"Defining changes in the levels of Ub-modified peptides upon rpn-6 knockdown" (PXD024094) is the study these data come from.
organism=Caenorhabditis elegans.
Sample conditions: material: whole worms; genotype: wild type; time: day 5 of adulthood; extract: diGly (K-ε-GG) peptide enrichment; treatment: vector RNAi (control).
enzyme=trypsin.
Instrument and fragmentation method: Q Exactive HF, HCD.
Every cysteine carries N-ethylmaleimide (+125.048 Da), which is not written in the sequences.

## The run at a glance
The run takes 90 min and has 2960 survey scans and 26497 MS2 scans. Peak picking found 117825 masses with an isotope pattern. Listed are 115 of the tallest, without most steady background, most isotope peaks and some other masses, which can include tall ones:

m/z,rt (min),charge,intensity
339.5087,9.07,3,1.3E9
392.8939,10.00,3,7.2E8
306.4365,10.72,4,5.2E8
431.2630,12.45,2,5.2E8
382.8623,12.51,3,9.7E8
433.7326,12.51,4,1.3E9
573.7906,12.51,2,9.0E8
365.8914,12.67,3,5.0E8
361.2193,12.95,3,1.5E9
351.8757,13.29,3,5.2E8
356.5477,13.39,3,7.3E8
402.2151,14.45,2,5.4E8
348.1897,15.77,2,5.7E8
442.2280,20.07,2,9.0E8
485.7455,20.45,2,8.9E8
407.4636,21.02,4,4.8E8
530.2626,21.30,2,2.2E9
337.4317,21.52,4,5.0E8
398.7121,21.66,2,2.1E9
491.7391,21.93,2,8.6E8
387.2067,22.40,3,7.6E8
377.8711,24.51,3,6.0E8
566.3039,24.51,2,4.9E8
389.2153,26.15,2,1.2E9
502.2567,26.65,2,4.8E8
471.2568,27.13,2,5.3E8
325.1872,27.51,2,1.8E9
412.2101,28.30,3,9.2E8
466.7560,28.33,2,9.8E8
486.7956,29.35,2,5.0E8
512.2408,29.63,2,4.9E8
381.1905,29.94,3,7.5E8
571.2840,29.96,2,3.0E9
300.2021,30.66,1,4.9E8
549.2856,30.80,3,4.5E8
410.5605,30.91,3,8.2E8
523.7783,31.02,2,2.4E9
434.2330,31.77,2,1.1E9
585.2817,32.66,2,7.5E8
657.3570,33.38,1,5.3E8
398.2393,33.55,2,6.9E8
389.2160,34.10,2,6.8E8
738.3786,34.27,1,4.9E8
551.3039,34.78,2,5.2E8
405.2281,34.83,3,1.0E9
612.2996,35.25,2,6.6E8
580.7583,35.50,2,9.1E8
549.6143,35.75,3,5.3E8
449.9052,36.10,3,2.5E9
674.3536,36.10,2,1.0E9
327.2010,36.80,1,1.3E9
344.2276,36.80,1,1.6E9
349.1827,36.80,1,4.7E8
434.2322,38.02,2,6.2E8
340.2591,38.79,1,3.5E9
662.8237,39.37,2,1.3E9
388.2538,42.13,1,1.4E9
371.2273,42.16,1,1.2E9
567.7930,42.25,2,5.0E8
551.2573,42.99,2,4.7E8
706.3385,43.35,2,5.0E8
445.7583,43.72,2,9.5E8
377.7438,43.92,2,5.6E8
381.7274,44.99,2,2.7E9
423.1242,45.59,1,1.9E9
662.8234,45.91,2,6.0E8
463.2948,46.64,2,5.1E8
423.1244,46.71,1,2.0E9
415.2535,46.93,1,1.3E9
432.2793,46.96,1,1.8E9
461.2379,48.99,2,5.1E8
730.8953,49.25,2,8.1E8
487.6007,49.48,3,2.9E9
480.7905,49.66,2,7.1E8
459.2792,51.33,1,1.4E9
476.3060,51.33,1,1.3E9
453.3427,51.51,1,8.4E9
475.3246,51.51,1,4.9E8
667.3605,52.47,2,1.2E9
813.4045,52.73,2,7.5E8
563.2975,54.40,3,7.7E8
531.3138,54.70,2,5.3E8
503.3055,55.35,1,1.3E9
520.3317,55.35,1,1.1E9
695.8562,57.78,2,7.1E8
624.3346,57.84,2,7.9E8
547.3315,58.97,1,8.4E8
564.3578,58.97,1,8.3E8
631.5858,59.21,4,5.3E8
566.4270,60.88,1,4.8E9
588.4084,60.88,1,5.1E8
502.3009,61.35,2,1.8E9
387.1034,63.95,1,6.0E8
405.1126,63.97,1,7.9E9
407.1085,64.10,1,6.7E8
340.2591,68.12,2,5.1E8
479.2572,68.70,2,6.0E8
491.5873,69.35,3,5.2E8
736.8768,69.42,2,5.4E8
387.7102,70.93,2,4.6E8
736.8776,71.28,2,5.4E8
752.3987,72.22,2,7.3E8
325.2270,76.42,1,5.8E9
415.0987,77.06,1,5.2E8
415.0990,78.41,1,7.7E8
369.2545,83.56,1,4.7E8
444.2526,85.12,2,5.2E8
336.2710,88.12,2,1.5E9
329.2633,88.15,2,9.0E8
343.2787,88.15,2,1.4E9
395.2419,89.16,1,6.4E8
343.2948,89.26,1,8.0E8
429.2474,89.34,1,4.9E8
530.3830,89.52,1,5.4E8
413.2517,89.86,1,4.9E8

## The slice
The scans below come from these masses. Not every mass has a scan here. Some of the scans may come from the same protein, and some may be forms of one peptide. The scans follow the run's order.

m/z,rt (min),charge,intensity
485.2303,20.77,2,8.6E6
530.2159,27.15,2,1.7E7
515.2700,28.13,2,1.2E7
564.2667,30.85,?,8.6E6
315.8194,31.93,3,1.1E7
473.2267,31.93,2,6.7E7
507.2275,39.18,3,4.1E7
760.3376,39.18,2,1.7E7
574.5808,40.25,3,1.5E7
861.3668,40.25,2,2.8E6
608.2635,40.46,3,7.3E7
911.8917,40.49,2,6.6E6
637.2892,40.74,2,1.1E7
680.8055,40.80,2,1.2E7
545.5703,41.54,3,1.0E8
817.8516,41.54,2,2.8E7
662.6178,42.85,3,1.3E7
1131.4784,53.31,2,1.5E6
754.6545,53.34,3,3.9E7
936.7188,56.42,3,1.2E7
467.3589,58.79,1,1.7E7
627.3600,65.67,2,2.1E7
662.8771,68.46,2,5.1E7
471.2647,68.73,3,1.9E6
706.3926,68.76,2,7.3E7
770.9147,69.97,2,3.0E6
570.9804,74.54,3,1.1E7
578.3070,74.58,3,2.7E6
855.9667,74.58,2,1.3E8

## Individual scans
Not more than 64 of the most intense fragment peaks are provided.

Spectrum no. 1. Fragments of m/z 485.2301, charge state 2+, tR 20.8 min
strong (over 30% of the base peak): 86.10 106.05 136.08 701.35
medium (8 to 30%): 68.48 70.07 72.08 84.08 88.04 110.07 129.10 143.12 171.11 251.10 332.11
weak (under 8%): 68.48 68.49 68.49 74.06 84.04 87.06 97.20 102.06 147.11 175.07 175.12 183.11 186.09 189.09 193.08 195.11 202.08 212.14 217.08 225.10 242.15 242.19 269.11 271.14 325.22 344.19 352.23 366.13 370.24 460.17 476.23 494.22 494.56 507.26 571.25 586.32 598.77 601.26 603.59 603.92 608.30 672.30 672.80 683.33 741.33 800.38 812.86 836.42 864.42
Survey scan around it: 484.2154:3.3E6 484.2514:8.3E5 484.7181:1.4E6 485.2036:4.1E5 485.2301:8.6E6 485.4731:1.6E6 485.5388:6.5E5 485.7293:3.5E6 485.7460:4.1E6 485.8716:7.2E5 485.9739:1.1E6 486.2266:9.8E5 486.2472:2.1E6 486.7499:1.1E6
Assignments:
mz,ion
106.05,y1
269.11,y2
242.19,b2
370.24,b3
586.32,b5
701.35,b6
864.42,b7
88.04,y1-H2O
251.10,y2-H2O
366.13,y3-H2O
352.23,b3-H2O
683.33,b6-H2O
836.42,a7
476.23,precursor-H2O++
189.09,int(SE-CO)
217.08,int(SE)
242.15,int(IQ)
332.11,int(SED)
460.17,int(QSED)
84.04,imm. E-H2O
84.08,imm. K-NH3
86.10,imm. L/I
102.06,imm. E
136.08,imm. Y
Suggested sequence: KIQSEDYS [highly likely]
Protein: Vitellogenin-2 (vit-2, P05690)

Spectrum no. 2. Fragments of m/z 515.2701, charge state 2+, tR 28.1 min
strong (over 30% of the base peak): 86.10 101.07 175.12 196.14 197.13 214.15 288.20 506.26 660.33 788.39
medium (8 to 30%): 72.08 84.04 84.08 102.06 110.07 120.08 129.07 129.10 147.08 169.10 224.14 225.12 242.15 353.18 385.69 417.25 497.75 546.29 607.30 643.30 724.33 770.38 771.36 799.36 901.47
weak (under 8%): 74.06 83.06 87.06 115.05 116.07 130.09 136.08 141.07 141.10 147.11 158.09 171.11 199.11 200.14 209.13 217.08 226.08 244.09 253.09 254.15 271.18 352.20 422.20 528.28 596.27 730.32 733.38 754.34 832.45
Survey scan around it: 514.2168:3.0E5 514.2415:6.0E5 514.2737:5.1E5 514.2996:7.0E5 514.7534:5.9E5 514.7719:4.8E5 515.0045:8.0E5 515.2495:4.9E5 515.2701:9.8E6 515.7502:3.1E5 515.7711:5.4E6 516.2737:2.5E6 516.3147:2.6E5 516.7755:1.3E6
Assignments:
mz,ion
175.12,y1
288.20,y2
417.25,y3
546.29,y4
660.33,y5
788.39,y6
901.47,y7
242.15,b2
158.09,y1-NH3
271.18,y2-NH3
528.28,y4-H2O
643.30,y5-NH3
770.38,y6-H2O
771.36,y6-NH3
385.69,y6-H2O++
224.14,b2-H2O
225.12,b2-NH3
352.20,b3-H2O
353.18,b3-NH3
596.27,b5-NH3
724.33,b6-H2O
101.07,a1
214.15,a2
506.26,precursor-H2O++
226.08,int(NE-H2O)
244.09,int(NE)
84.04,imm. E-H2O
86.10,imm. L/I
87.06,imm. N
102.06,imm. E
Suggested sequence: QLQNEEIR [almost certain]
Protein: Vitellogenin-2 (vit-2, P05690) (or a close relative)

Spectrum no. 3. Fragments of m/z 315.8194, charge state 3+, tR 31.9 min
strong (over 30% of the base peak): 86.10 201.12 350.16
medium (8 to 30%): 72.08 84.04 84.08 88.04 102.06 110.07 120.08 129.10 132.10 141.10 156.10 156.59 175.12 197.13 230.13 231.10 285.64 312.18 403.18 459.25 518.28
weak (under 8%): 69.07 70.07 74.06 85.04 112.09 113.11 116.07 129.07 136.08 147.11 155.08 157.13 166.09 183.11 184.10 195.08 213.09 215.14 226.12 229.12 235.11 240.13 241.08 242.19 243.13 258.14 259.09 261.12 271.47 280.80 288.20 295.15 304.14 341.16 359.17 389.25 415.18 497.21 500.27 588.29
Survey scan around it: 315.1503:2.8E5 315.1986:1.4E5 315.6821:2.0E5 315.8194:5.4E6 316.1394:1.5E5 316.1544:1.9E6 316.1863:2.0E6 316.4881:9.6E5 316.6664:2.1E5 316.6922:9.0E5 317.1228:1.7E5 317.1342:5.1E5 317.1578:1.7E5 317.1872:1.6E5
Assignments:
mz,ion
175.12,y1
312.18,y2
156.59,y2++
459.25,y3
230.13,y3++
588.29,y4
359.17,y5++
229.12,b2
295.15,y2-NH3
285.64,y4-H2O++
350.16,y5-H2O++
88.04,a1
201.12,a2
215.14,int(IE-CO)
231.10,int(EE-CO)
241.08,int(EE-H2O)
243.13,int(IE)
259.09,int(EE)
84.04,imm. E-H2O
86.10,imm. L/I
102.06,imm. E
110.07,imm. H
112.09,imm. R-NH3
120.08,imm. F
Suggested sequence: DIEEFHR [highly likely]
Protein: Vitellogenin-2 (vit-2, P05690) (or a close relative)

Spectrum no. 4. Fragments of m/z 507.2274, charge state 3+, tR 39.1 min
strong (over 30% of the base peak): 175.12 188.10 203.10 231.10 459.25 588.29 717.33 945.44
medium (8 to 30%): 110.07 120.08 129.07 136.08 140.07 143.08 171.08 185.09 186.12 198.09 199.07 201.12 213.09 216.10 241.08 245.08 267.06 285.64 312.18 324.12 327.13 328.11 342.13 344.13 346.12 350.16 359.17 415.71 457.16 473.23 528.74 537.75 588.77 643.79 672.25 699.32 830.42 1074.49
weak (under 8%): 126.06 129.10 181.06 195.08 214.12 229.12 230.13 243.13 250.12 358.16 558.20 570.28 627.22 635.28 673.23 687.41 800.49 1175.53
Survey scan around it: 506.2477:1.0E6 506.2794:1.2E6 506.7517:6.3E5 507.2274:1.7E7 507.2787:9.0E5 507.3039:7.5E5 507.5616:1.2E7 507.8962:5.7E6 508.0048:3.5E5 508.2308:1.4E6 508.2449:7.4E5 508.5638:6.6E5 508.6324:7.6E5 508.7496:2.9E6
Relative to scan 3, the neutral mass is about 574.22 Da heavier. Recurring here: scan 3's y1, y2, y3, y3++, y4 and y5++.
Assignments:
mz,ion
175.12,y1
312.18,y2
459.25,y3
230.13,y3++
588.29,y4
717.33,y5
359.17,y5++
830.42,y6
415.71,y6++
945.44,y7
473.23,y7++
1074.49,y8
537.75,y8++
1175.53,y9
216.10,b2
570.28,y4-H2O
285.64,y4-H2O++
699.32,y5-H2O
350.16,y5-H2O++
528.74,y8-H2O++
643.79,y10-H2O++
198.09,b2-H2O
199.07,b2-NH3
327.13,b3-H2O
328.11,b3-NH3
558.20,b5-NH3
672.25,b6-H2O
673.23,b6-NH3
188.10,a2
201.12,int(DI-CO)
203.10,int(TE-CO)
213.09,int(TE-H2O)
229.12,int(DI)
231.10,int(TE)
243.13,int(IE)
245.08,int(ED)
346.12,int(TED)
358.16,int(EDI)
110.07,imm. H
120.08,imm. F
Suggested sequence: NTETEDIEEFHR [almost certain]
Protein: Vitellogenin-2 (vit-2, P05690)

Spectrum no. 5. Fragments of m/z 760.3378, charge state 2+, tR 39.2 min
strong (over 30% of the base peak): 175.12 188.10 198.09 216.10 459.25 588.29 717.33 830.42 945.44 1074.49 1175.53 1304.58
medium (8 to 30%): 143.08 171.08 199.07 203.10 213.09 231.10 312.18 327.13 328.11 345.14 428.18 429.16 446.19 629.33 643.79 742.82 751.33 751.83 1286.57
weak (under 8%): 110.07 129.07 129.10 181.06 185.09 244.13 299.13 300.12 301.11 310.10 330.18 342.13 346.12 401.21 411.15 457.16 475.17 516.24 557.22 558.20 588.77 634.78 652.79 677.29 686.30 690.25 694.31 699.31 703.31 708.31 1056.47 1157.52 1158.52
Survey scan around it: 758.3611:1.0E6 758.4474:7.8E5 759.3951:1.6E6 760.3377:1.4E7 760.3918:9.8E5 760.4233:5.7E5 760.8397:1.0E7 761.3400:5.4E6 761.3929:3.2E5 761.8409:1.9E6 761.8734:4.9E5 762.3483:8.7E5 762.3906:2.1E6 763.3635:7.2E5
Same neutral mass as scan 4, in a different charge state and at about the same time. The peaks in common include scan 4's y2, y3, y4, y5, y6, y7, y8 and y9.
Assignments:
mz,ion
175.12,y1
312.18,y2
459.25,y3
588.29,y4
717.33,y5
830.42,y6
945.44,y7
1074.49,y8
1175.53,y9
1304.58,y10
652.79,y10++
703.31,y11++
216.10,b2
345.14,b3
446.19,b4
690.25,b6
1056.47,y8-H2O
1157.52,y9-H2O
1286.57,y10-H2O
643.79,y10-H2O++
694.31,y11-H2O++
198.09,b2-H2O
199.07,b2-NH3
327.13,b3-H2O
328.11,b3-NH3
428.18,b4-H2O
429.16,b4-NH3
557.22,b5-H2O
558.20,b5-NH3
188.10,a2
751.33,precursor-H2O++
751.83,precursor-NH3++
203.10,int(TE-CO)
213.09,int(TE-H2O)
231.10,int(TE)
346.12,int(TED)
475.17,int(ETED)
110.07,imm. H
1158.52,y9-H2O M+1
Suggested sequence: NTETEDIEEFHR [almost certain]
Protein: Vitellogenin-2 (vit-2, P05690)

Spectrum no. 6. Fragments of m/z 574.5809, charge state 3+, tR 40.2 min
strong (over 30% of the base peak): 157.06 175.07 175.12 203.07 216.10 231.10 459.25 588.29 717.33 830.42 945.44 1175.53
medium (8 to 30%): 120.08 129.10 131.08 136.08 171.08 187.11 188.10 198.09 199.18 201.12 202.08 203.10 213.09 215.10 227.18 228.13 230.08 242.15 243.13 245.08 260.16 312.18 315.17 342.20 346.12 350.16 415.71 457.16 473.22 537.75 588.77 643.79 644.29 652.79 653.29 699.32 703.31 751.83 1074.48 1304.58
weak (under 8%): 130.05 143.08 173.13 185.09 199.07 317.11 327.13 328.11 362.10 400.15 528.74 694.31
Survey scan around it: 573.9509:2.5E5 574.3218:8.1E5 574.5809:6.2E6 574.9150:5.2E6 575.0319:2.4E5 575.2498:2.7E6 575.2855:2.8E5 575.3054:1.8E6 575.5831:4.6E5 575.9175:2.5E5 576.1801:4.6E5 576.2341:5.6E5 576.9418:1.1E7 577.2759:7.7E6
Compared with scan 5, the neutral mass is about 202.06 Da heavier. The peaks in common include that scan's y5, y6, y7, y8, y9, y10, y10++ and y11++.
Assignments:
mz,ion
175.12,y1
312.18,y2
459.25,y3
588.29,y4
717.33,y5
830.42,y6
415.71,y6++
945.44,y7
473.22,y7++
1074.48,y8
537.75,y8++
1175.53,y9
1304.58,y10
652.79,y10++
703.31,y11++
203.07,b2
317.11,b3
699.32,y5-H2O
350.16,y5-H2O++
528.74,y8-H2O++
643.79,y10-H2O++
694.31,y11-H2O++
751.83,y12-NH3++
400.15,b4-H2O
175.07,a2
188.10,int(NT-CO)
198.09,int(NT-H2O)
202.08,int(DN-CO)
203.10,int(TE-CO)
213.09,int(TE-H2O)
216.10,int(NT)
230.08,int(DN)
231.10,int(TE)
243.13,int(IE)
245.08,int(ED)
328.11,int(TED-H2O)
346.12,int(TED)
120.08,imm. F
644.29,y10-H2O++ M+1
653.29,y10++ M+1
Suggested sequence: SDNTETEDIEEFHR [almost certain]
Protein: Vitellogenin-2 (vit-2, P05690)

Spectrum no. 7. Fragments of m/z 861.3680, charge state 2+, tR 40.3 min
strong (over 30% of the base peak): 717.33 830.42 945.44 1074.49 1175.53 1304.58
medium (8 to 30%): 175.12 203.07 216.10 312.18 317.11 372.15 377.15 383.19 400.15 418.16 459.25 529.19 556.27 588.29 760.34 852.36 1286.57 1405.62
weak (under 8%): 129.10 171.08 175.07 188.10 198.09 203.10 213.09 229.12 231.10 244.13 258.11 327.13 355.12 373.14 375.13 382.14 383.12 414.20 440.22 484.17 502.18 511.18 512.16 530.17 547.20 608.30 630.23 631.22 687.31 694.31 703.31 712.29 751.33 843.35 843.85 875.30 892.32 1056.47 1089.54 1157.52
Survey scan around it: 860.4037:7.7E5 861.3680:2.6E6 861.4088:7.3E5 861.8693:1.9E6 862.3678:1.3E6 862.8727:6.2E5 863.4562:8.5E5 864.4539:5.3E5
The same neutral mass as scan 6, in a different charge state and at about the same time. The peaks in common include scan 6's y4, y5, y6, y7, y8, y9, y10 and y11++.
Assignments:
mz,ion
175.12,y1
312.18,y2
459.25,y3
588.29,y4
717.33,y5
830.42,y6
945.44,y7
1074.49,y8
1175.53,y9
1304.58,y10
1405.62,y11
703.31,y11++
760.34,y12++
203.07,b2
317.11,b3
418.16,b4
547.20,b5
892.32,b8
1056.47,y8-H2O
1157.52,y9-H2O
1286.57,y10-H2O
694.31,y11-H2O++
751.33,y12-H2O++
400.15,b4-H2O
529.19,b5-H2O
530.17,b5-NH3
630.23,b6-H2O
631.22,b6-NH3
875.30,b8-NH3
175.07,a2
852.36,precursor-H2O++
188.10,int(NT-CO)
198.09,int(NT-H2O)
203.10,int(TE-CO)
213.09,int(TE-H2O)
216.10,int(NT)
229.12,int(DI)
231.10,int(TE)
Suggested sequence: SDNTETEDIEEFHR [almost certain]
Protein: Vitellogenin-2 (vit-2, P05690)

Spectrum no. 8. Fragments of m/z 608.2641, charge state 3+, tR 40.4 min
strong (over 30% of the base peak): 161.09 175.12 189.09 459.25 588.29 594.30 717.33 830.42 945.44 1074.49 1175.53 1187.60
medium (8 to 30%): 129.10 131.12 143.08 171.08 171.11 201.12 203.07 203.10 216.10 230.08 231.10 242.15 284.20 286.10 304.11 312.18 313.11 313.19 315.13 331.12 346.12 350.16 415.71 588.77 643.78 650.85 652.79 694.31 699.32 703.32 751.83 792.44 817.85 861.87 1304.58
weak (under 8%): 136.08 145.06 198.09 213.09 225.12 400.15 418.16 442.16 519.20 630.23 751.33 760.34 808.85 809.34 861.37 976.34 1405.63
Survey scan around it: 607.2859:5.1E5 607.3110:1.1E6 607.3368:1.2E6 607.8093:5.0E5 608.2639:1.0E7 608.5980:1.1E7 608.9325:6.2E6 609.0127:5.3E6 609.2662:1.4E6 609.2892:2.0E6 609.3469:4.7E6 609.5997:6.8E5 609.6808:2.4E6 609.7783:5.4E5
Against scan 7, this peptide measures about 101.05 Da heavier. The peaks in common include scan 7's y6, y7, y8, y9, y10, y11, y11++ and y12++. Shifted by that mass: scan 7's b2 to 304.11 (b3 here), b3 to 418.16 (b4 here), b4 to 519.20 (b5 here).
Assignments:
mz,ion
175.12,y1
312.18,y2
459.25,y3
588.29,y4
717.33,y5
830.42,y6
415.71,y6++
945.44,y7
1074.49,y8
1175.53,y9
1304.58,y10
652.79,y10++
1405.63,y11
703.32,y11++
760.34,y12++
817.85,y13++
861.37,y14++
189.09,b2
304.11,b3
418.16,b4
519.20,b5
699.32,y5-H2O
350.16,y5-H2O++
643.78,y10-H2O++
694.31,y11-H2O++
751.33,y12-H2O++
751.83,y12-NH3++
808.85,y13-H2O++
809.34,y13-NH3++
171.08,b2-H2O
286.10,b3-H2O
400.15,b4-H2O
630.23,b6-H2O
976.34,b9-NH3
161.09,a2
198.09,int(NT-H2O)
203.07,int(SD)
203.10,int(TE-CO)
213.09,int(TE-H2O)
216.10,int(NT)
230.08,int(DN)
231.10,int(TE)
313.11,int(DNT-H2O)
331.12,int(DNT)
346.12,int(TED)
861.87,y14++ M+1
Suggested sequence: TSDNTETEDIEEFHR [almost certain]
Protein: Vitellogenin-2 (vit-2, P05690)

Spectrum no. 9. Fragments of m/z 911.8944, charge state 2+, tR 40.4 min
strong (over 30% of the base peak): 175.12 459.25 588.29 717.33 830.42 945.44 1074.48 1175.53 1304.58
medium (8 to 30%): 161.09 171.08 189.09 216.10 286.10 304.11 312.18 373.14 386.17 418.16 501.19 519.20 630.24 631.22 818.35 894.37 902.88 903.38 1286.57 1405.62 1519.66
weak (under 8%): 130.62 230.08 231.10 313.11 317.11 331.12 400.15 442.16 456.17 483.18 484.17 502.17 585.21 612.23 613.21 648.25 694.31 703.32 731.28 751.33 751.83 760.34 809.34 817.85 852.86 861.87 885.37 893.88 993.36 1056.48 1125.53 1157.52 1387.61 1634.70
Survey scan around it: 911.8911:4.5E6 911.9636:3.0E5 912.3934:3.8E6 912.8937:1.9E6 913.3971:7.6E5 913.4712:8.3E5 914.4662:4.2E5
The same neutral mass as scan 8, in a different charge state and at about the same time. Shared peaks include scan 8's y7, y8, y9, y10, y11, y11++, y12++ and y13++.
Assignments:
mz,ion
175.12,y1
312.18,y2
459.25,y3
588.29,y4
717.33,y5
830.42,y6
945.44,y7
1074.48,y8
1175.53,y9
1304.58,y10
1405.62,y11
703.32,y11++
1519.66,y12
760.34,y12++
1634.70,y13
817.85,y13++
189.09,b2
304.11,b3
418.16,b4
519.20,b5
648.25,b6
993.36,b9
1056.48,y8-H2O
1157.52,y9-H2O
1286.57,y10-H2O
1387.61,y11-H2O
694.31,y11-H2O++
751.33,y12-H2O++
751.83,y12-NH3++
809.34,y13-NH3++
852.86,y14-NH3++
171.08,b2-H2O
286.10,b3-H2O
400.15,b4-H2O
501.19,b5-H2O
502.17,b5-NH3
630.24,b6-H2O
631.22,b6-NH3
731.28,b7-H2O
161.09,a2
902.88,precursor-H2O++
903.38,precursor-NH3++
216.10,int(NT)
230.08,int(DN)
231.10,int(TE)
313.11,int(DNT-H2O)
317.11,int(SDN)
331.12,int(DNT)
818.35,y13++ M+1
Suggested sequence: TSDNTETEDIEEFHR [almost certain]
Protein: Vitellogenin-2 (vit-2, P05690)

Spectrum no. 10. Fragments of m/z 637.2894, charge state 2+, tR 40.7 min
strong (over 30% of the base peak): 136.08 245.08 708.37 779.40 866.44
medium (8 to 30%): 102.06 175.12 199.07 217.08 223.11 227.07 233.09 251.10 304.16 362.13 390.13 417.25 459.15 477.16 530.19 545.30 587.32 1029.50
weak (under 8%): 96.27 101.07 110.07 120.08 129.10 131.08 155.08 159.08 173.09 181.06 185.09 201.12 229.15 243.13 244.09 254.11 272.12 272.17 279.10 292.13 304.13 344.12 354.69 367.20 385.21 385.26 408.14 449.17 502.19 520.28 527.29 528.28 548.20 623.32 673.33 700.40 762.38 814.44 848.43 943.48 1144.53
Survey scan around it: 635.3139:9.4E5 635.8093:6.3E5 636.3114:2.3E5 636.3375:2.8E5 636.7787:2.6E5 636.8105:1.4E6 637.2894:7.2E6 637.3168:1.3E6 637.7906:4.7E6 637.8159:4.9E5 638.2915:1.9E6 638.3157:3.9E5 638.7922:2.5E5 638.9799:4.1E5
Assignments:
mz,ion
175.12,y1
304.16,y2
417.25,y3
545.30,y4
708.37,y5
354.69,y5++
779.40,y6
866.44,y7
1029.50,y8
1144.53,y9
245.08,b2
408.14,b3
527.29,y4-H2O
528.28,y4-NH3
762.38,y6-NH3
848.43,y7-H2O
227.07,b2-H2O
390.13,b3-H2O
477.16,b4-H2O
548.20,b5-H2O
102.06,a1
217.08,a2
131.08,int(SA-CO)
159.08,int(SA)
223.11,int(YS-CO)
233.09,int(YS-H2O)
243.13,int(IE)
251.10,int(YS)
279.10,int(DY)
292.13,int(YQ)
101.07,imm. Q
136.08,imm. Y
Suggested sequence: EDYSAYQIER [almost certain]
Protein: Vitellogenin-2 (vit-2, P05690)

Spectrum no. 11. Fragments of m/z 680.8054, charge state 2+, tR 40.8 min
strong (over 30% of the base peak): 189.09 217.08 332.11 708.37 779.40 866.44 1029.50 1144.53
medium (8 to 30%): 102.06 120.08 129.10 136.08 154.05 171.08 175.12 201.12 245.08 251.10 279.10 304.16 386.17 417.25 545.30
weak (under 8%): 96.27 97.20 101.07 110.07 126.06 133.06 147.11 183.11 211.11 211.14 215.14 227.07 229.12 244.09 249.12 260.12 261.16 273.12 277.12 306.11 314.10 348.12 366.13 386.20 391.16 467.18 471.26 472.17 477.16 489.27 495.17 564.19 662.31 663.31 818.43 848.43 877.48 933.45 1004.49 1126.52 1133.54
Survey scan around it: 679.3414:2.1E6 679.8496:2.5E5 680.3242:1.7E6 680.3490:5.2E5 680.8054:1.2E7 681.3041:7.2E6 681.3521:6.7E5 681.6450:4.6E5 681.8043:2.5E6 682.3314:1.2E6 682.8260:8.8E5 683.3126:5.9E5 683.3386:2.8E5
Relative to scan 10, this peptide measures about 87.03 Da heavier. The peaks in common include that scan's y2, y3, y4, y5, y6, y7, y8 and y9. Moved by the same mass: scan 10's b2 to 332.11 (b3 here), b3 to 495.17 (b4 here).
Assignments:
mz,ion
175.12,y1
304.16,y2
417.25,y3
545.30,y4
708.37,y5
779.40,y6
866.44,y7
1029.50,y8
1144.53,y9
217.08,b2
332.11,b3
495.17,b4
848.43,y7-H2O
1126.52,y9-H2O
314.10,b3-H2O
477.16,b4-H2O
564.19,b5-H2O
189.09,a2
467.18,a4
227.07,int(ED-H2O)
245.08,int(ED)
251.10,int(YS)
279.10,int(DY)
348.12,int(DYS-H2O)
366.13,int(DYS)
101.07,imm. Q
102.06,imm. E
136.08,imm. Y
Suggested sequence: SEDYSAYQIER [almost certain]
Protein: Vitellogenin-2 (vit-2, P05690)

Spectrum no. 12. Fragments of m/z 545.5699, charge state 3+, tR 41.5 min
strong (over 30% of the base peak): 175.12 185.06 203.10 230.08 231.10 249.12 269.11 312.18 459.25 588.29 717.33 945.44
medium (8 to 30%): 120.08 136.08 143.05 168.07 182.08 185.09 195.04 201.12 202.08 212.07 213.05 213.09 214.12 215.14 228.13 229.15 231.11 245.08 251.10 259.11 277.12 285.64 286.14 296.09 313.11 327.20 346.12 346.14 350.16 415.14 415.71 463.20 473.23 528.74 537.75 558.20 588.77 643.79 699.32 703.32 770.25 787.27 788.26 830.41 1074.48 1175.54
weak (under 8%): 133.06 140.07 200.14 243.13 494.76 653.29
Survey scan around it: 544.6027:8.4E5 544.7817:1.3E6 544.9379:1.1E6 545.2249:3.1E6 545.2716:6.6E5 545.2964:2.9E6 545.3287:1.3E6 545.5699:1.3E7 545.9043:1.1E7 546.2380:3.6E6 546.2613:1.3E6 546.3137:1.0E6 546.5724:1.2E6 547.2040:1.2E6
Compared with scan 6, the neutral mass is about 87.03 Da lighter. Shared peaks include that scan's y6, y6++, y7, y7++, y8, y8++, y9 and y11++. Shifted by that mass: scan 6's b3 to 230.08 (b2 here).
Assignments:
mz,ion
175.12,y1
312.18,y2
459.25,y3
588.29,y4
717.33,y5
830.41,y6
415.71,y6++
945.44,y7
473.23,y7++
1074.48,y8
537.75,y8++
1175.54,y9
703.32,y11++
230.08,b2
285.64,y4-H2O++
699.32,y5-H2O
350.16,y5-H2O++
528.74,y8-H2O++
643.79,y10-H2O++
212.07,b2-H2O
213.05,b2-NH3
313.11,b3-H2O
787.27,b7-H2O
788.26,b7-NH3
202.08,a2
203.10,int(TE-CO)
213.09,int(TE-H2O)
215.14,int(IE-CO)
231.10,int(TE)
243.13,int(IE)
245.08,int(ED)
249.12,int(EF-CO)
259.11,int(EF-H2O)
277.12,int(EF)
346.12,int(TED)
120.08,imm. F
Suggested sequence: DNTETEDIEEFHR [almost certain]
Protein: Vitellogenin-2 (vit-2, P05690)

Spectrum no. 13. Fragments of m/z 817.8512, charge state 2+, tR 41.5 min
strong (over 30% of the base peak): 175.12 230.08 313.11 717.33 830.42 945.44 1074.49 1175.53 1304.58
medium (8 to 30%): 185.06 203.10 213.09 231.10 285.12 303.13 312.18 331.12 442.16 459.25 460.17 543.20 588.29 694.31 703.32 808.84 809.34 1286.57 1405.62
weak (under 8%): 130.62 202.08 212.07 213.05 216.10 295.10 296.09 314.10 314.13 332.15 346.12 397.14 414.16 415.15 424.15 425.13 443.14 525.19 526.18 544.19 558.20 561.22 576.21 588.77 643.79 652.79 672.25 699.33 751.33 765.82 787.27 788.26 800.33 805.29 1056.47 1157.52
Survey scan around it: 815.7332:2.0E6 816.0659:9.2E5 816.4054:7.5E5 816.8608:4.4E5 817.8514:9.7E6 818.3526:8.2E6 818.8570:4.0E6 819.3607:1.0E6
The same neutral mass as scan 12, at another charge and at about the same time. Shared peaks include that scan's y3, y4, y5, y6, y7, y8, y9 and y11++.
Assignments:
mz,ion
175.12,y1
312.18,y2
459.25,y3
588.29,y4
717.33,y5
830.42,y6
945.44,y7
1074.49,y8
1175.53,y9
1304.58,y10
652.79,y10++
1405.62,y11
703.32,y11++
230.08,b2
331.12,b3
460.17,b4
561.22,b5
805.29,b7
699.33,y5-H2O
1056.47,y8-H2O
1157.52,y9-H2O
1286.57,y10-H2O
643.79,y10-H2O++
694.31,y11-H2O++
751.33,y12-H2O++
212.07,b2-H2O
213.05,b2-NH3
313.11,b3-H2O
314.10,b3-NH3
442.16,b4-H2O
443.14,b4-NH3
543.20,b5-H2O
544.19,b5-NH3
672.25,b6-H2O
787.27,b7-H2O
788.26,b7-NH3
202.08,a2
303.13,a3
808.84,precursor-H2O++
809.34,precursor-NH3++
203.10,int(TE-CO)
213.09,int(TE-H2O)
216.10,int(NT)
231.10,int(TE)
314.13,int(TET-H2O)
332.15,int(TET)
346.12,int(TED)
Suggested sequence: DNTETEDIEEFHR [almost certain]
Protein: Vitellogenin-2 (vit-2, P05690)

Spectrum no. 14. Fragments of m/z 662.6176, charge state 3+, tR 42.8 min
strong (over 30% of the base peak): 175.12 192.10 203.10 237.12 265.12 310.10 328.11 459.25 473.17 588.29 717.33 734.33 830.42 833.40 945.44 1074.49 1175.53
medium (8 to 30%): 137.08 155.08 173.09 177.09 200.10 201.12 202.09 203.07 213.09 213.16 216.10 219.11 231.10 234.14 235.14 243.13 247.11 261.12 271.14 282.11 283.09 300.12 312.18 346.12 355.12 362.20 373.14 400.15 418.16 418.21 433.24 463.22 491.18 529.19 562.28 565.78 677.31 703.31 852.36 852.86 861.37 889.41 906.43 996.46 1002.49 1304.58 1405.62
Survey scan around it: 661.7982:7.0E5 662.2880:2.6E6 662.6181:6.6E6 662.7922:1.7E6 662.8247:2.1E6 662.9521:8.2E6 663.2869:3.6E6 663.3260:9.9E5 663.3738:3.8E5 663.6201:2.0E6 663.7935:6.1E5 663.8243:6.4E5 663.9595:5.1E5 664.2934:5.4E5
Relative to scan 9, the neutral mass is about 163.06 Da heavier. Shared peaks include scan 9's y5, y6, y7, y8, y9, y10, y11 and y11++.
Assignments:
mz,ion
175.12,y1
312.18,y2
459.25,y3
588.29,y4
717.33,y5
830.42,y6
945.44,y7
1074.49,y8
1175.53,y9
1304.58,y10
1405.62,y11
703.31,y11++
861.37,y14++
265.12,b2
852.36,y14-H2O++
852.86,y14-NH3++
247.11,b2-H2O
237.12,a2
328.11,int(TED-H2O)
346.12,int(TED)
418.16,int(TSDN)
Suggested sequence: YTSDNTETEDIEEFHR [almost certain]
Protein: Vitellogenin-2 (vit-2, P05690)

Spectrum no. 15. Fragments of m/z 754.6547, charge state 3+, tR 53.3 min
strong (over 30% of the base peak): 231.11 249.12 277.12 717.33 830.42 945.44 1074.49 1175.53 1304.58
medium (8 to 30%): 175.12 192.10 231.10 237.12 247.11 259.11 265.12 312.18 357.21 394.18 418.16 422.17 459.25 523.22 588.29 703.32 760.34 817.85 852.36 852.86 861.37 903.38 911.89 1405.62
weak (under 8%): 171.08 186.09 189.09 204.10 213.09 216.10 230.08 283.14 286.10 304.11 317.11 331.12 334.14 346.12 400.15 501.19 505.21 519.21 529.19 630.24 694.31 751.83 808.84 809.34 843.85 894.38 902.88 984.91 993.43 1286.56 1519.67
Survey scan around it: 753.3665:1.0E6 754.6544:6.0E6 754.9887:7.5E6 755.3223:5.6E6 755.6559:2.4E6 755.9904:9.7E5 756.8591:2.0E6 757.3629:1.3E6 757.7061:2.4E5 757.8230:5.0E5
Against scan 14, the neutral mass is about 276.11 Da heavier. Recurring here: scan 14's y6, y7, y8, y9, y10, y11, y11++ and y14++.
Assignments:
mz,ion
175.12,y1
312.18,y2
459.25,y3
588.29,y4
717.33,y5
830.42,y6
945.44,y7
1074.49,y8
1175.53,y9
1304.58,y10
1405.62,y11
703.32,y11++
1519.67,y12
760.34,y12++
817.85,y13++
861.37,y14++
911.89,y15++
993.43,y16++
277.12,b2
1286.56,y10-H2O
694.31,y11-H2O++
751.83,y12-NH3++
808.84,y13-H2O++
809.34,y13-NH3++
852.36,y14-H2O++
852.86,y14-NH3++
902.88,y15-H2O++
903.38,y15-NH3++
984.91,y16-NH3++
259.11,b2-H2O
422.17,b3-H2O
523.22,b4-H2O
249.12,a2
171.08,int(TS-H2O)
189.09,int(TS)
213.09,int(TE-H2O)
216.10,int(NT)
230.08,int(DN)
231.10,int(TE)
237.12,int(YT-CO)
247.11,int(YT-H2O)
265.12,int(YT)
286.10,int(TSD-H2O)
304.11,int(TSD)
317.11,int(SDN)
331.12,int(DNT)
346.12,int(TED)
418.16,int(TSDN)
Suggested sequence: EFYTSDNTETEDIEEFHR [almost certain]
Protein: Vitellogenin-2 (vit-2, P05690)

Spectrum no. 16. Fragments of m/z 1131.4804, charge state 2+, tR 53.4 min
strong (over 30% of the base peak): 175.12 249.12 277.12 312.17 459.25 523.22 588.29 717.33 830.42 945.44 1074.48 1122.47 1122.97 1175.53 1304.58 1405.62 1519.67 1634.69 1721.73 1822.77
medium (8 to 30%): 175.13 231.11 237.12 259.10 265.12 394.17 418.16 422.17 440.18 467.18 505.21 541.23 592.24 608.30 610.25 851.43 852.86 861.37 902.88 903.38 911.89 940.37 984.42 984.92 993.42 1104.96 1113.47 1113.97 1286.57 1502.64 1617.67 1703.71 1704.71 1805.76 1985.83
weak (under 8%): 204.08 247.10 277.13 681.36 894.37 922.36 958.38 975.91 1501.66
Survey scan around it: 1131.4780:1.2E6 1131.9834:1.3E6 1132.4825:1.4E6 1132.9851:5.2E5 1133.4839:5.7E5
The same neutral mass as scan 15, in a different charge state and at about the same time. The peaks in common include scan 15's y8, y9, y10, y11, y12, y14++, y15++ and y16++.
Assignments:
mz,ion
175.12,y1
312.17,y2
459.25,y3
588.29,y4
717.33,y5
830.42,y6
945.44,y7
1074.48,y8
1175.53,y9
1304.58,y10
1405.62,y11
1519.67,y12
1634.69,y13
1721.73,y14
861.37,y14++
1822.77,y15
911.89,y15++
1985.83,y16
993.42,y16++
277.12,b2
440.18,b3
541.23,b4
958.38,b8
1286.57,y10-H2O
1501.66,y12-H2O
1502.64,y12-NH3
1617.67,y13-NH3
1703.71,y14-H2O
1704.71,y14-NH3
852.86,y14-NH3++
1805.76,y15-NH3
902.88,y15-H2O++
903.38,y15-NH3++
984.42,y16-H2O++
984.92,y16-NH3++
259.10,b2-H2O
422.17,b3-H2O
523.22,b4-H2O
610.25,b5-H2O
940.37,b8-H2O
249.12,a2
1122.47,precursor-H2O++
1122.97,precursor-NH3++
418.16,int(TSDN)
467.18,int(YTSD)
Suggested sequence: EFYTSDNTETEDIEEFHR [almost certain]
Protein: Vitellogenin-2 (vit-2, P05690)

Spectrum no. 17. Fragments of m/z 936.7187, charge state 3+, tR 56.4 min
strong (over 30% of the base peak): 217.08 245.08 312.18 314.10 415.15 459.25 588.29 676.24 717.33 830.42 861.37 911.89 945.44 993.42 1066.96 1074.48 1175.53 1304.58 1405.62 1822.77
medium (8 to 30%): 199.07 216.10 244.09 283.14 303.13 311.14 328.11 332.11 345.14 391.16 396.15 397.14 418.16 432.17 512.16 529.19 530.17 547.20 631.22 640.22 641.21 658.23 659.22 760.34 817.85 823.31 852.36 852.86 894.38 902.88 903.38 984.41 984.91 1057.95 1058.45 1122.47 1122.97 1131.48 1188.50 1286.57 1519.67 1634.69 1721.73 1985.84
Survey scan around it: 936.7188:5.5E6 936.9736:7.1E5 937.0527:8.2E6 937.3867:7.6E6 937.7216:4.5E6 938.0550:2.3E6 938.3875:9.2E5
Relative to scan 16, the neutral mass is about 546.19 Da heavier. Shared peaks include that scan's y12, y13, y14, y14++, y15, y15++, y16 and y16++. Shifted by that mass: scan 16's b2 to 823.31 (b7 here).
Assignments:
mz,ion
312.18,y2
459.25,y3
588.29,y4
717.33,y5
830.42,y6
945.44,y7
1074.48,y8
1175.53,y9
1304.58,y10
1405.62,y11
1519.67,y12
760.34,y12++
1634.69,y13
817.85,y13++
1721.73,y14
861.37,y14++
1822.77,y15
911.89,y15++
1985.84,y16
993.42,y16++
1066.96,y17++
1131.48,y18++
1188.50,y19++
245.08,b2
332.11,b3
547.20,b5
676.24,b6
823.31,b7
1286.57,y10-H2O
852.36,y14-H2O++
852.86,y14-NH3++
902.88,y15-H2O++
903.38,y15-NH3++
984.41,y16-H2O++
984.91,y16-NH3++
1057.95,y17-H2O++
1058.45,y17-NH3++
1122.47,y18-H2O++
1122.97,y18-NH3++
314.10,b3-H2O
415.15,b4-H2O
529.19,b5-H2O
530.17,b5-NH3
658.23,b6-H2O
659.22,b6-NH3
217.08,a2
216.10,int(TN)
244.09,int(NE)
283.14,int(FY-CO)
303.13,int(STN)
311.14,int(FY)
345.14,int(TNE)
391.16,int(NEF)
418.16,int(TSDN)
432.17,int(ESTN)
Suggested sequence: DESTNEFYTSDNTETEDIEEFHR [almost certain]
Protein: Vitellogenin-2 (vit-2, P05690)

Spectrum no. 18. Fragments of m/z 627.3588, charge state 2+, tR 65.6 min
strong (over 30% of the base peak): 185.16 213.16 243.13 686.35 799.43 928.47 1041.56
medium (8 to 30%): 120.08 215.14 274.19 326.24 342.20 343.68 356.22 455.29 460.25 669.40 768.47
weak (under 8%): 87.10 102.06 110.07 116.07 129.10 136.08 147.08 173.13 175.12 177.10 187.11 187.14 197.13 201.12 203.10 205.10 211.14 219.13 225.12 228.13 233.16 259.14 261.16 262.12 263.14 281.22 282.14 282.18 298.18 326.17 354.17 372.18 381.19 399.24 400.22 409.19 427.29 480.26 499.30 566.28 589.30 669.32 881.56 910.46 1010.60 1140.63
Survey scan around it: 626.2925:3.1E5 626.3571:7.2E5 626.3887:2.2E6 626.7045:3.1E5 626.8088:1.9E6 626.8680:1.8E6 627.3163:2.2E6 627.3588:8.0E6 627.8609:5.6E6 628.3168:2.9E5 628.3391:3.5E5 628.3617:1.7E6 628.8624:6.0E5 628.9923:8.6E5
Assignments:
mz,ion
175.12,y1
274.19,y2
460.25,y4
589.30,y5
686.35,y6
343.68,y6++
799.43,y7
400.22,y7++
928.47,y8
1041.56,y9
1140.63,y10
213.16,b2
326.24,b3
455.29,b4
669.32,y6-NH3
910.46,y8-H2O
185.16,a2
427.29,a4
211.14,int(LP)
215.14,int(IE-CO)
225.12,int(IE-H2O)
243.13,int(IE)
342.20,int(VIE)
356.22,int(IEL)
102.06,imm. E
Suggested sequence: IVIELPEGEVR [almost certain]
Protein: Vitellogenin-2 (vit-2, P05690) (or a close relative)

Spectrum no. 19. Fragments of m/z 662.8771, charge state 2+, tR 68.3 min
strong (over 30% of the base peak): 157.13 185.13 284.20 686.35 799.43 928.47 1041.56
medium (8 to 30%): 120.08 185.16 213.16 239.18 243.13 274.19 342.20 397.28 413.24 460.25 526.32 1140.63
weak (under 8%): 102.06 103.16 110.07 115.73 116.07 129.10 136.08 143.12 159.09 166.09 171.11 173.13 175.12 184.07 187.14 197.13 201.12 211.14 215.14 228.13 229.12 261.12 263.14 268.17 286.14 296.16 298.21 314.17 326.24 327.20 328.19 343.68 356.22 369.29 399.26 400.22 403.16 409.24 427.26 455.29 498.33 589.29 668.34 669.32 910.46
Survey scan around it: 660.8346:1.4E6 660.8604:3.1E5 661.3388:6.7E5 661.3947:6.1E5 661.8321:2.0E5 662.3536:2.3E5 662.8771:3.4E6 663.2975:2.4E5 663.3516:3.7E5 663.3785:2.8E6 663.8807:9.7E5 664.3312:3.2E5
Against scan 18, this peptide measures about 71.04 Da heavier. Shared peaks include that scan's y5, y6, y6++, y7, y7++, y8, y9 and y10. Moved by the same mass: that scan's b2 to 284.20 (b3 here), b3 to 397.28 (b4 here), b4 to 526.32 (b5 here).
Assignments:
mz,ion
175.12,y1
274.19,y2
460.25,y4
589.29,y5
686.35,y6
343.68,y6++
799.43,y7
400.22,y7++
928.47,y8
1041.56,y9
1140.63,y10
185.13,b2
284.20,b3
397.28,b4
526.32,b5
668.34,y6-H2O
669.32,y6-NH3
910.46,y8-H2O
157.13,a2
369.29,a4
498.33,a5
185.16,int(IV-CO)
201.12,int(EV-CO)
211.14,int(LP)
213.16,int(IV)
215.14,int(IE-CO)
229.12,int(EV)
243.13,int(IE)
286.14,int(GEV)
326.24,int(IVI)
342.20,int(VIE)
356.22,int(IEL)
455.29,int(IVIE)
102.06,imm. E
Suggested sequence: AIVIELPEGEVR [almost certain]
Protein: Vitellogenin-2 (vit-2, P05690)

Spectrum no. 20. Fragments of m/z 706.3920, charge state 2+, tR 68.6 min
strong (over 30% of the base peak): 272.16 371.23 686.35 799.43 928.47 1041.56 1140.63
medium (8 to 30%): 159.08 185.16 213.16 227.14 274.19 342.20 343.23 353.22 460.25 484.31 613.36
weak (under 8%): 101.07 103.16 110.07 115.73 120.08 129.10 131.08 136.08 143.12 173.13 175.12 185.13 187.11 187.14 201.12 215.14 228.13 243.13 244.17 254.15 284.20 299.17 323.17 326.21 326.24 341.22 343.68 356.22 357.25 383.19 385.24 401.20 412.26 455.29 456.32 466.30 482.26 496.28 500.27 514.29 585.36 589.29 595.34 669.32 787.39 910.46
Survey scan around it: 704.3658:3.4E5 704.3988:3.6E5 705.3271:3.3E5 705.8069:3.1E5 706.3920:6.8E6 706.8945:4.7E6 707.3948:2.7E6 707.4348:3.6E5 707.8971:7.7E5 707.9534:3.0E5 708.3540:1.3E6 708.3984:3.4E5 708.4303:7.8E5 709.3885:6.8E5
Relative to scan 19, the neutral mass is about 87.03 Da heavier. Shared peaks include that scan's y4, y5, y6, y6++, y7, y8, y9 and y10. Shifted by that mass: that scan's b2 to 272.16 (b3 here), b3 to 371.23 (b4 here), b4 to 484.31 (b5 here), b5 to 613.36 (b6 here).
Assignments:
mz,ion
175.12,y1
274.19,y2
460.25,y4
589.29,y5
686.35,y6
343.68,y6++
799.43,y7
928.47,y8
1041.56,y9
1140.63,y10
159.08,b2
272.16,b3
371.23,b4
484.31,b5
613.36,b6
669.32,y6-NH3
910.46,y8-H2O
254.15,b3-H2O
353.22,b4-H2O
466.30,b5-H2O
595.34,b6-H2O
131.08,a2
244.17,a3
343.23,a4
456.32,a5
585.36,a6
185.13,int(AI)
185.16,int(IV-CO)
213.16,int(IV)
215.14,int(IE-CO)
243.13,int(IE)
284.20,int(AIV)
326.24,int(IVI)
342.20,int(VIE)
356.22,int(IEL)
455.29,int(IVIE)
Suggested sequence: SAIVIELPEGEVR [almost certain]
Protein: Vitellogenin-2 (vit-2, P05690)

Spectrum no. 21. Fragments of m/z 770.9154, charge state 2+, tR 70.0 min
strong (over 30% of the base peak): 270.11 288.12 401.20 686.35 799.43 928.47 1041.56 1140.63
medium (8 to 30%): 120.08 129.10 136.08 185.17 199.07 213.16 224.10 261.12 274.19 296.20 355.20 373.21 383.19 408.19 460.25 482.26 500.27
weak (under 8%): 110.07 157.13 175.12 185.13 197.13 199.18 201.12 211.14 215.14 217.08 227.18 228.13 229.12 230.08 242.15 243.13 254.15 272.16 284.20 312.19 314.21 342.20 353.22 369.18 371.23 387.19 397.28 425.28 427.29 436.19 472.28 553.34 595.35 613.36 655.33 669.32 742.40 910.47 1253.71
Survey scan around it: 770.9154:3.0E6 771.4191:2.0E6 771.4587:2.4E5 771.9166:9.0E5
Against scan 20, the neutral mass is about 129.05 Da heavier. Shared peaks include scan 20's y1, y2, y4, y6, y7, y8, y9 and y10. Moved by the same mass: that scan's b2 to 288.12 (b3 here), b3 to 401.20 (b4 here), b4 to 500.27 (b5 here), b5 to 613.36 (b6 here), b6 to 742.40 (b7 here).
Assignments:
mz,ion
175.12,y1
274.19,y2
460.25,y4
686.35,y6
799.43,y7
928.47,y8
1041.56,y9
1140.63,y10
1253.71,y11
217.08,b2
288.12,b3
401.20,b4
500.27,b5
613.36,b6
742.40,b7
669.32,y6-NH3
910.47,y8-H2O
199.07,b2-H2O
270.11,b3-H2O
383.19,b4-H2O
482.26,b5-H2O
595.35,b6-H2O
373.21,a4
472.28,a5
157.13,int(AI-CO)
185.13,int(AI)
185.17,int(IV-CO)
201.12,int(EV-CO)
211.14,int(LP)
213.16,int(IV)
215.14,int(IE-CO)
229.12,int(EV)
243.13,int(IE)
254.15,int(SAI-H2O)
272.16,int(SAI)
284.20,int(AIV)
342.20,int(VIE)
371.23,int(SAIV)
397.28,int(AIVI)
Suggested sequence: ESAIVIELPEGEVR [almost certain]
Protein: Vitellogenin-2 (vit-2, P05690)

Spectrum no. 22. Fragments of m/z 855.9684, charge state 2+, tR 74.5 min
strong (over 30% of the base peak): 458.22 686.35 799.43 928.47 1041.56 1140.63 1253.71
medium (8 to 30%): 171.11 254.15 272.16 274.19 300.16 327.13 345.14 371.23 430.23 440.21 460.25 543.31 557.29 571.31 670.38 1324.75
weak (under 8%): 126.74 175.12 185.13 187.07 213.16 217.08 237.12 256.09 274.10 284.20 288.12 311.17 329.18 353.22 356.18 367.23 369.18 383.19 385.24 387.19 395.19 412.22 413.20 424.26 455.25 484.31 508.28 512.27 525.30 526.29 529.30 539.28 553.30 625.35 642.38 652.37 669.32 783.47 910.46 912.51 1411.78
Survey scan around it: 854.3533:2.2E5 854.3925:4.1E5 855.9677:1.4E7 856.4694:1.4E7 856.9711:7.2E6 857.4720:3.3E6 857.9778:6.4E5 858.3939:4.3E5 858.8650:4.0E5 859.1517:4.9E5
Against scan 21, the neutral mass is about 170.11 Da heavier. Shared peaks include scan 21's y2, y4, y6, y7, y8, y9, y10 and y11. Shifted by that mass: scan 21's b2 to 387.19 (b4 here), b3 to 458.22 (b5 here), b4 to 571.31 (b6 here), b5 to 670.38 (b7 here), b6 to 783.47 (b8 here).
Assignments:
mz,ion
175.12,y1
274.19,y2
460.25,y4
686.35,y6
799.43,y7
928.47,y8
1041.56,y9
1140.63,y10
1253.71,y11
1324.75,y12
1411.78,y13
171.11,b2
300.16,b3
387.19,b4
458.22,b5
571.31,b6
670.38,b7
783.47,b8
912.51,b9
669.32,y6-NH3
910.46,y8-H2O
512.27,y9-H2O++
369.18,b4-H2O
440.21,b5-H2O
553.30,b6-H2O
652.37,b7-H2O
272.16,a3
430.23,a5
543.31,a6
642.38,a7
185.13,int(AI)
187.07,int(GE)
213.16,int(IV)
217.08,int(ES)
256.09,int(GES-H2O)
274.10,int(GES)
284.20,int(AIV)
288.12,int(ESA)
345.14,int(GESA)
371.23,int(SAIV)
Suggested sequence: LGESAIVIELPEGEVR [almost certain]
Protein: Vitellogenin-2 (vit-2, P05690)

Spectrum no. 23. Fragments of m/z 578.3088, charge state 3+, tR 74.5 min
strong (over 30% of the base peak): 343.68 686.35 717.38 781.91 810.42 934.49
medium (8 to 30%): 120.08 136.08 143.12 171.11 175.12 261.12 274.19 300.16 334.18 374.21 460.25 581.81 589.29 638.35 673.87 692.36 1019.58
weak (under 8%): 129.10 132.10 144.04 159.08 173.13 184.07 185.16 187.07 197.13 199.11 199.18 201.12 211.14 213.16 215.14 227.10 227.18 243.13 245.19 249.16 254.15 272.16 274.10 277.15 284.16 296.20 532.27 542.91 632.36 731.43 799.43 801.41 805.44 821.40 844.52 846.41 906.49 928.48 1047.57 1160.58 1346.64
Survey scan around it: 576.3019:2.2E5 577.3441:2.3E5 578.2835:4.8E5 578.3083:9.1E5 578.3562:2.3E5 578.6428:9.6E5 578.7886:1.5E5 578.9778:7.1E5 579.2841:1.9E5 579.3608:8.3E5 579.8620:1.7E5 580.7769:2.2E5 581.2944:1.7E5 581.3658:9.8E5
Assignments: none
Suggested sequence: none found

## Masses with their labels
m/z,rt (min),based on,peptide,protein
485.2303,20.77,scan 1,KIQSEDYS,vit-2
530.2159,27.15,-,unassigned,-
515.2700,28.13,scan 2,QLQNEEIR,vit-2 (or a close relative)
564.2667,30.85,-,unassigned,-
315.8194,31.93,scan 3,DIEEFHR,vit-2 (or a close relative)
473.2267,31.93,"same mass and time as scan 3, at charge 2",DIEEFHR,vit-2 (or a close relative)
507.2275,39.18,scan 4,NTETEDIEEFHR,vit-2
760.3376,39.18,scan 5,NTETEDIEEFHR,vit-2
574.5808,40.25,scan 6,SDNTETEDIEEFHR,vit-2
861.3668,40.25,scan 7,SDNTETEDIEEFHR,vit-2
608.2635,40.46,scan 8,TSDNTETEDIEEFHR,vit-2
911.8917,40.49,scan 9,TSDNTETEDIEEFHR,vit-2
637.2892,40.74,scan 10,EDYSAYQIER,vit-2
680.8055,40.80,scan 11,SEDYSAYQIER,vit-2
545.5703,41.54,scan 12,DNTETEDIEEFHR,vit-2
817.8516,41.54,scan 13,DNTETEDIEEFHR,vit-2
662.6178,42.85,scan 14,YTSDNTETEDIEEFHR,vit-2
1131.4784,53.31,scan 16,EFYTSDNTETEDIEEFHR,vit-2
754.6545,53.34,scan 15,EFYTSDNTETEDIEEFHR,vit-2
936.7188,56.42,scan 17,DESTNEFYTSDNTETEDIEEFHR,vit-2
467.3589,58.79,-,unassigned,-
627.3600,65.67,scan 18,IVIELPEGEVR,vit-2 (or a close relative)
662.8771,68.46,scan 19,AIVIELPEGEVR,vit-2
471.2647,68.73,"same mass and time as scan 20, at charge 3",SAIVIELPEGEVR,vit-2
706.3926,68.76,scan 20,SAIVIELPEGEVR,vit-2
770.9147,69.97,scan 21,ESAIVIELPEGEVR,vit-2
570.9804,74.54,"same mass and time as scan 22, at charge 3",LGESAIVIELPEGEVR,vit-2
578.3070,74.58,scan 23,unassigned,-
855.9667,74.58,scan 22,LGESAIVIELPEGEVR,vit-2

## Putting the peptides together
- Scans 1, 2, 3, 4, 5, 6, 7, 8, 9, 10, 11, 12, 13, 14, 15, 16, 17, 18, 19, 20, 21 and 22: 17 peptides of Vitellogenin-2 (vit-2, P05690). These scans cover residues 1374-1381, 1388-1417 and 1445-1467 of its 1613 residues. 3 of the peptides could also come from a close relative.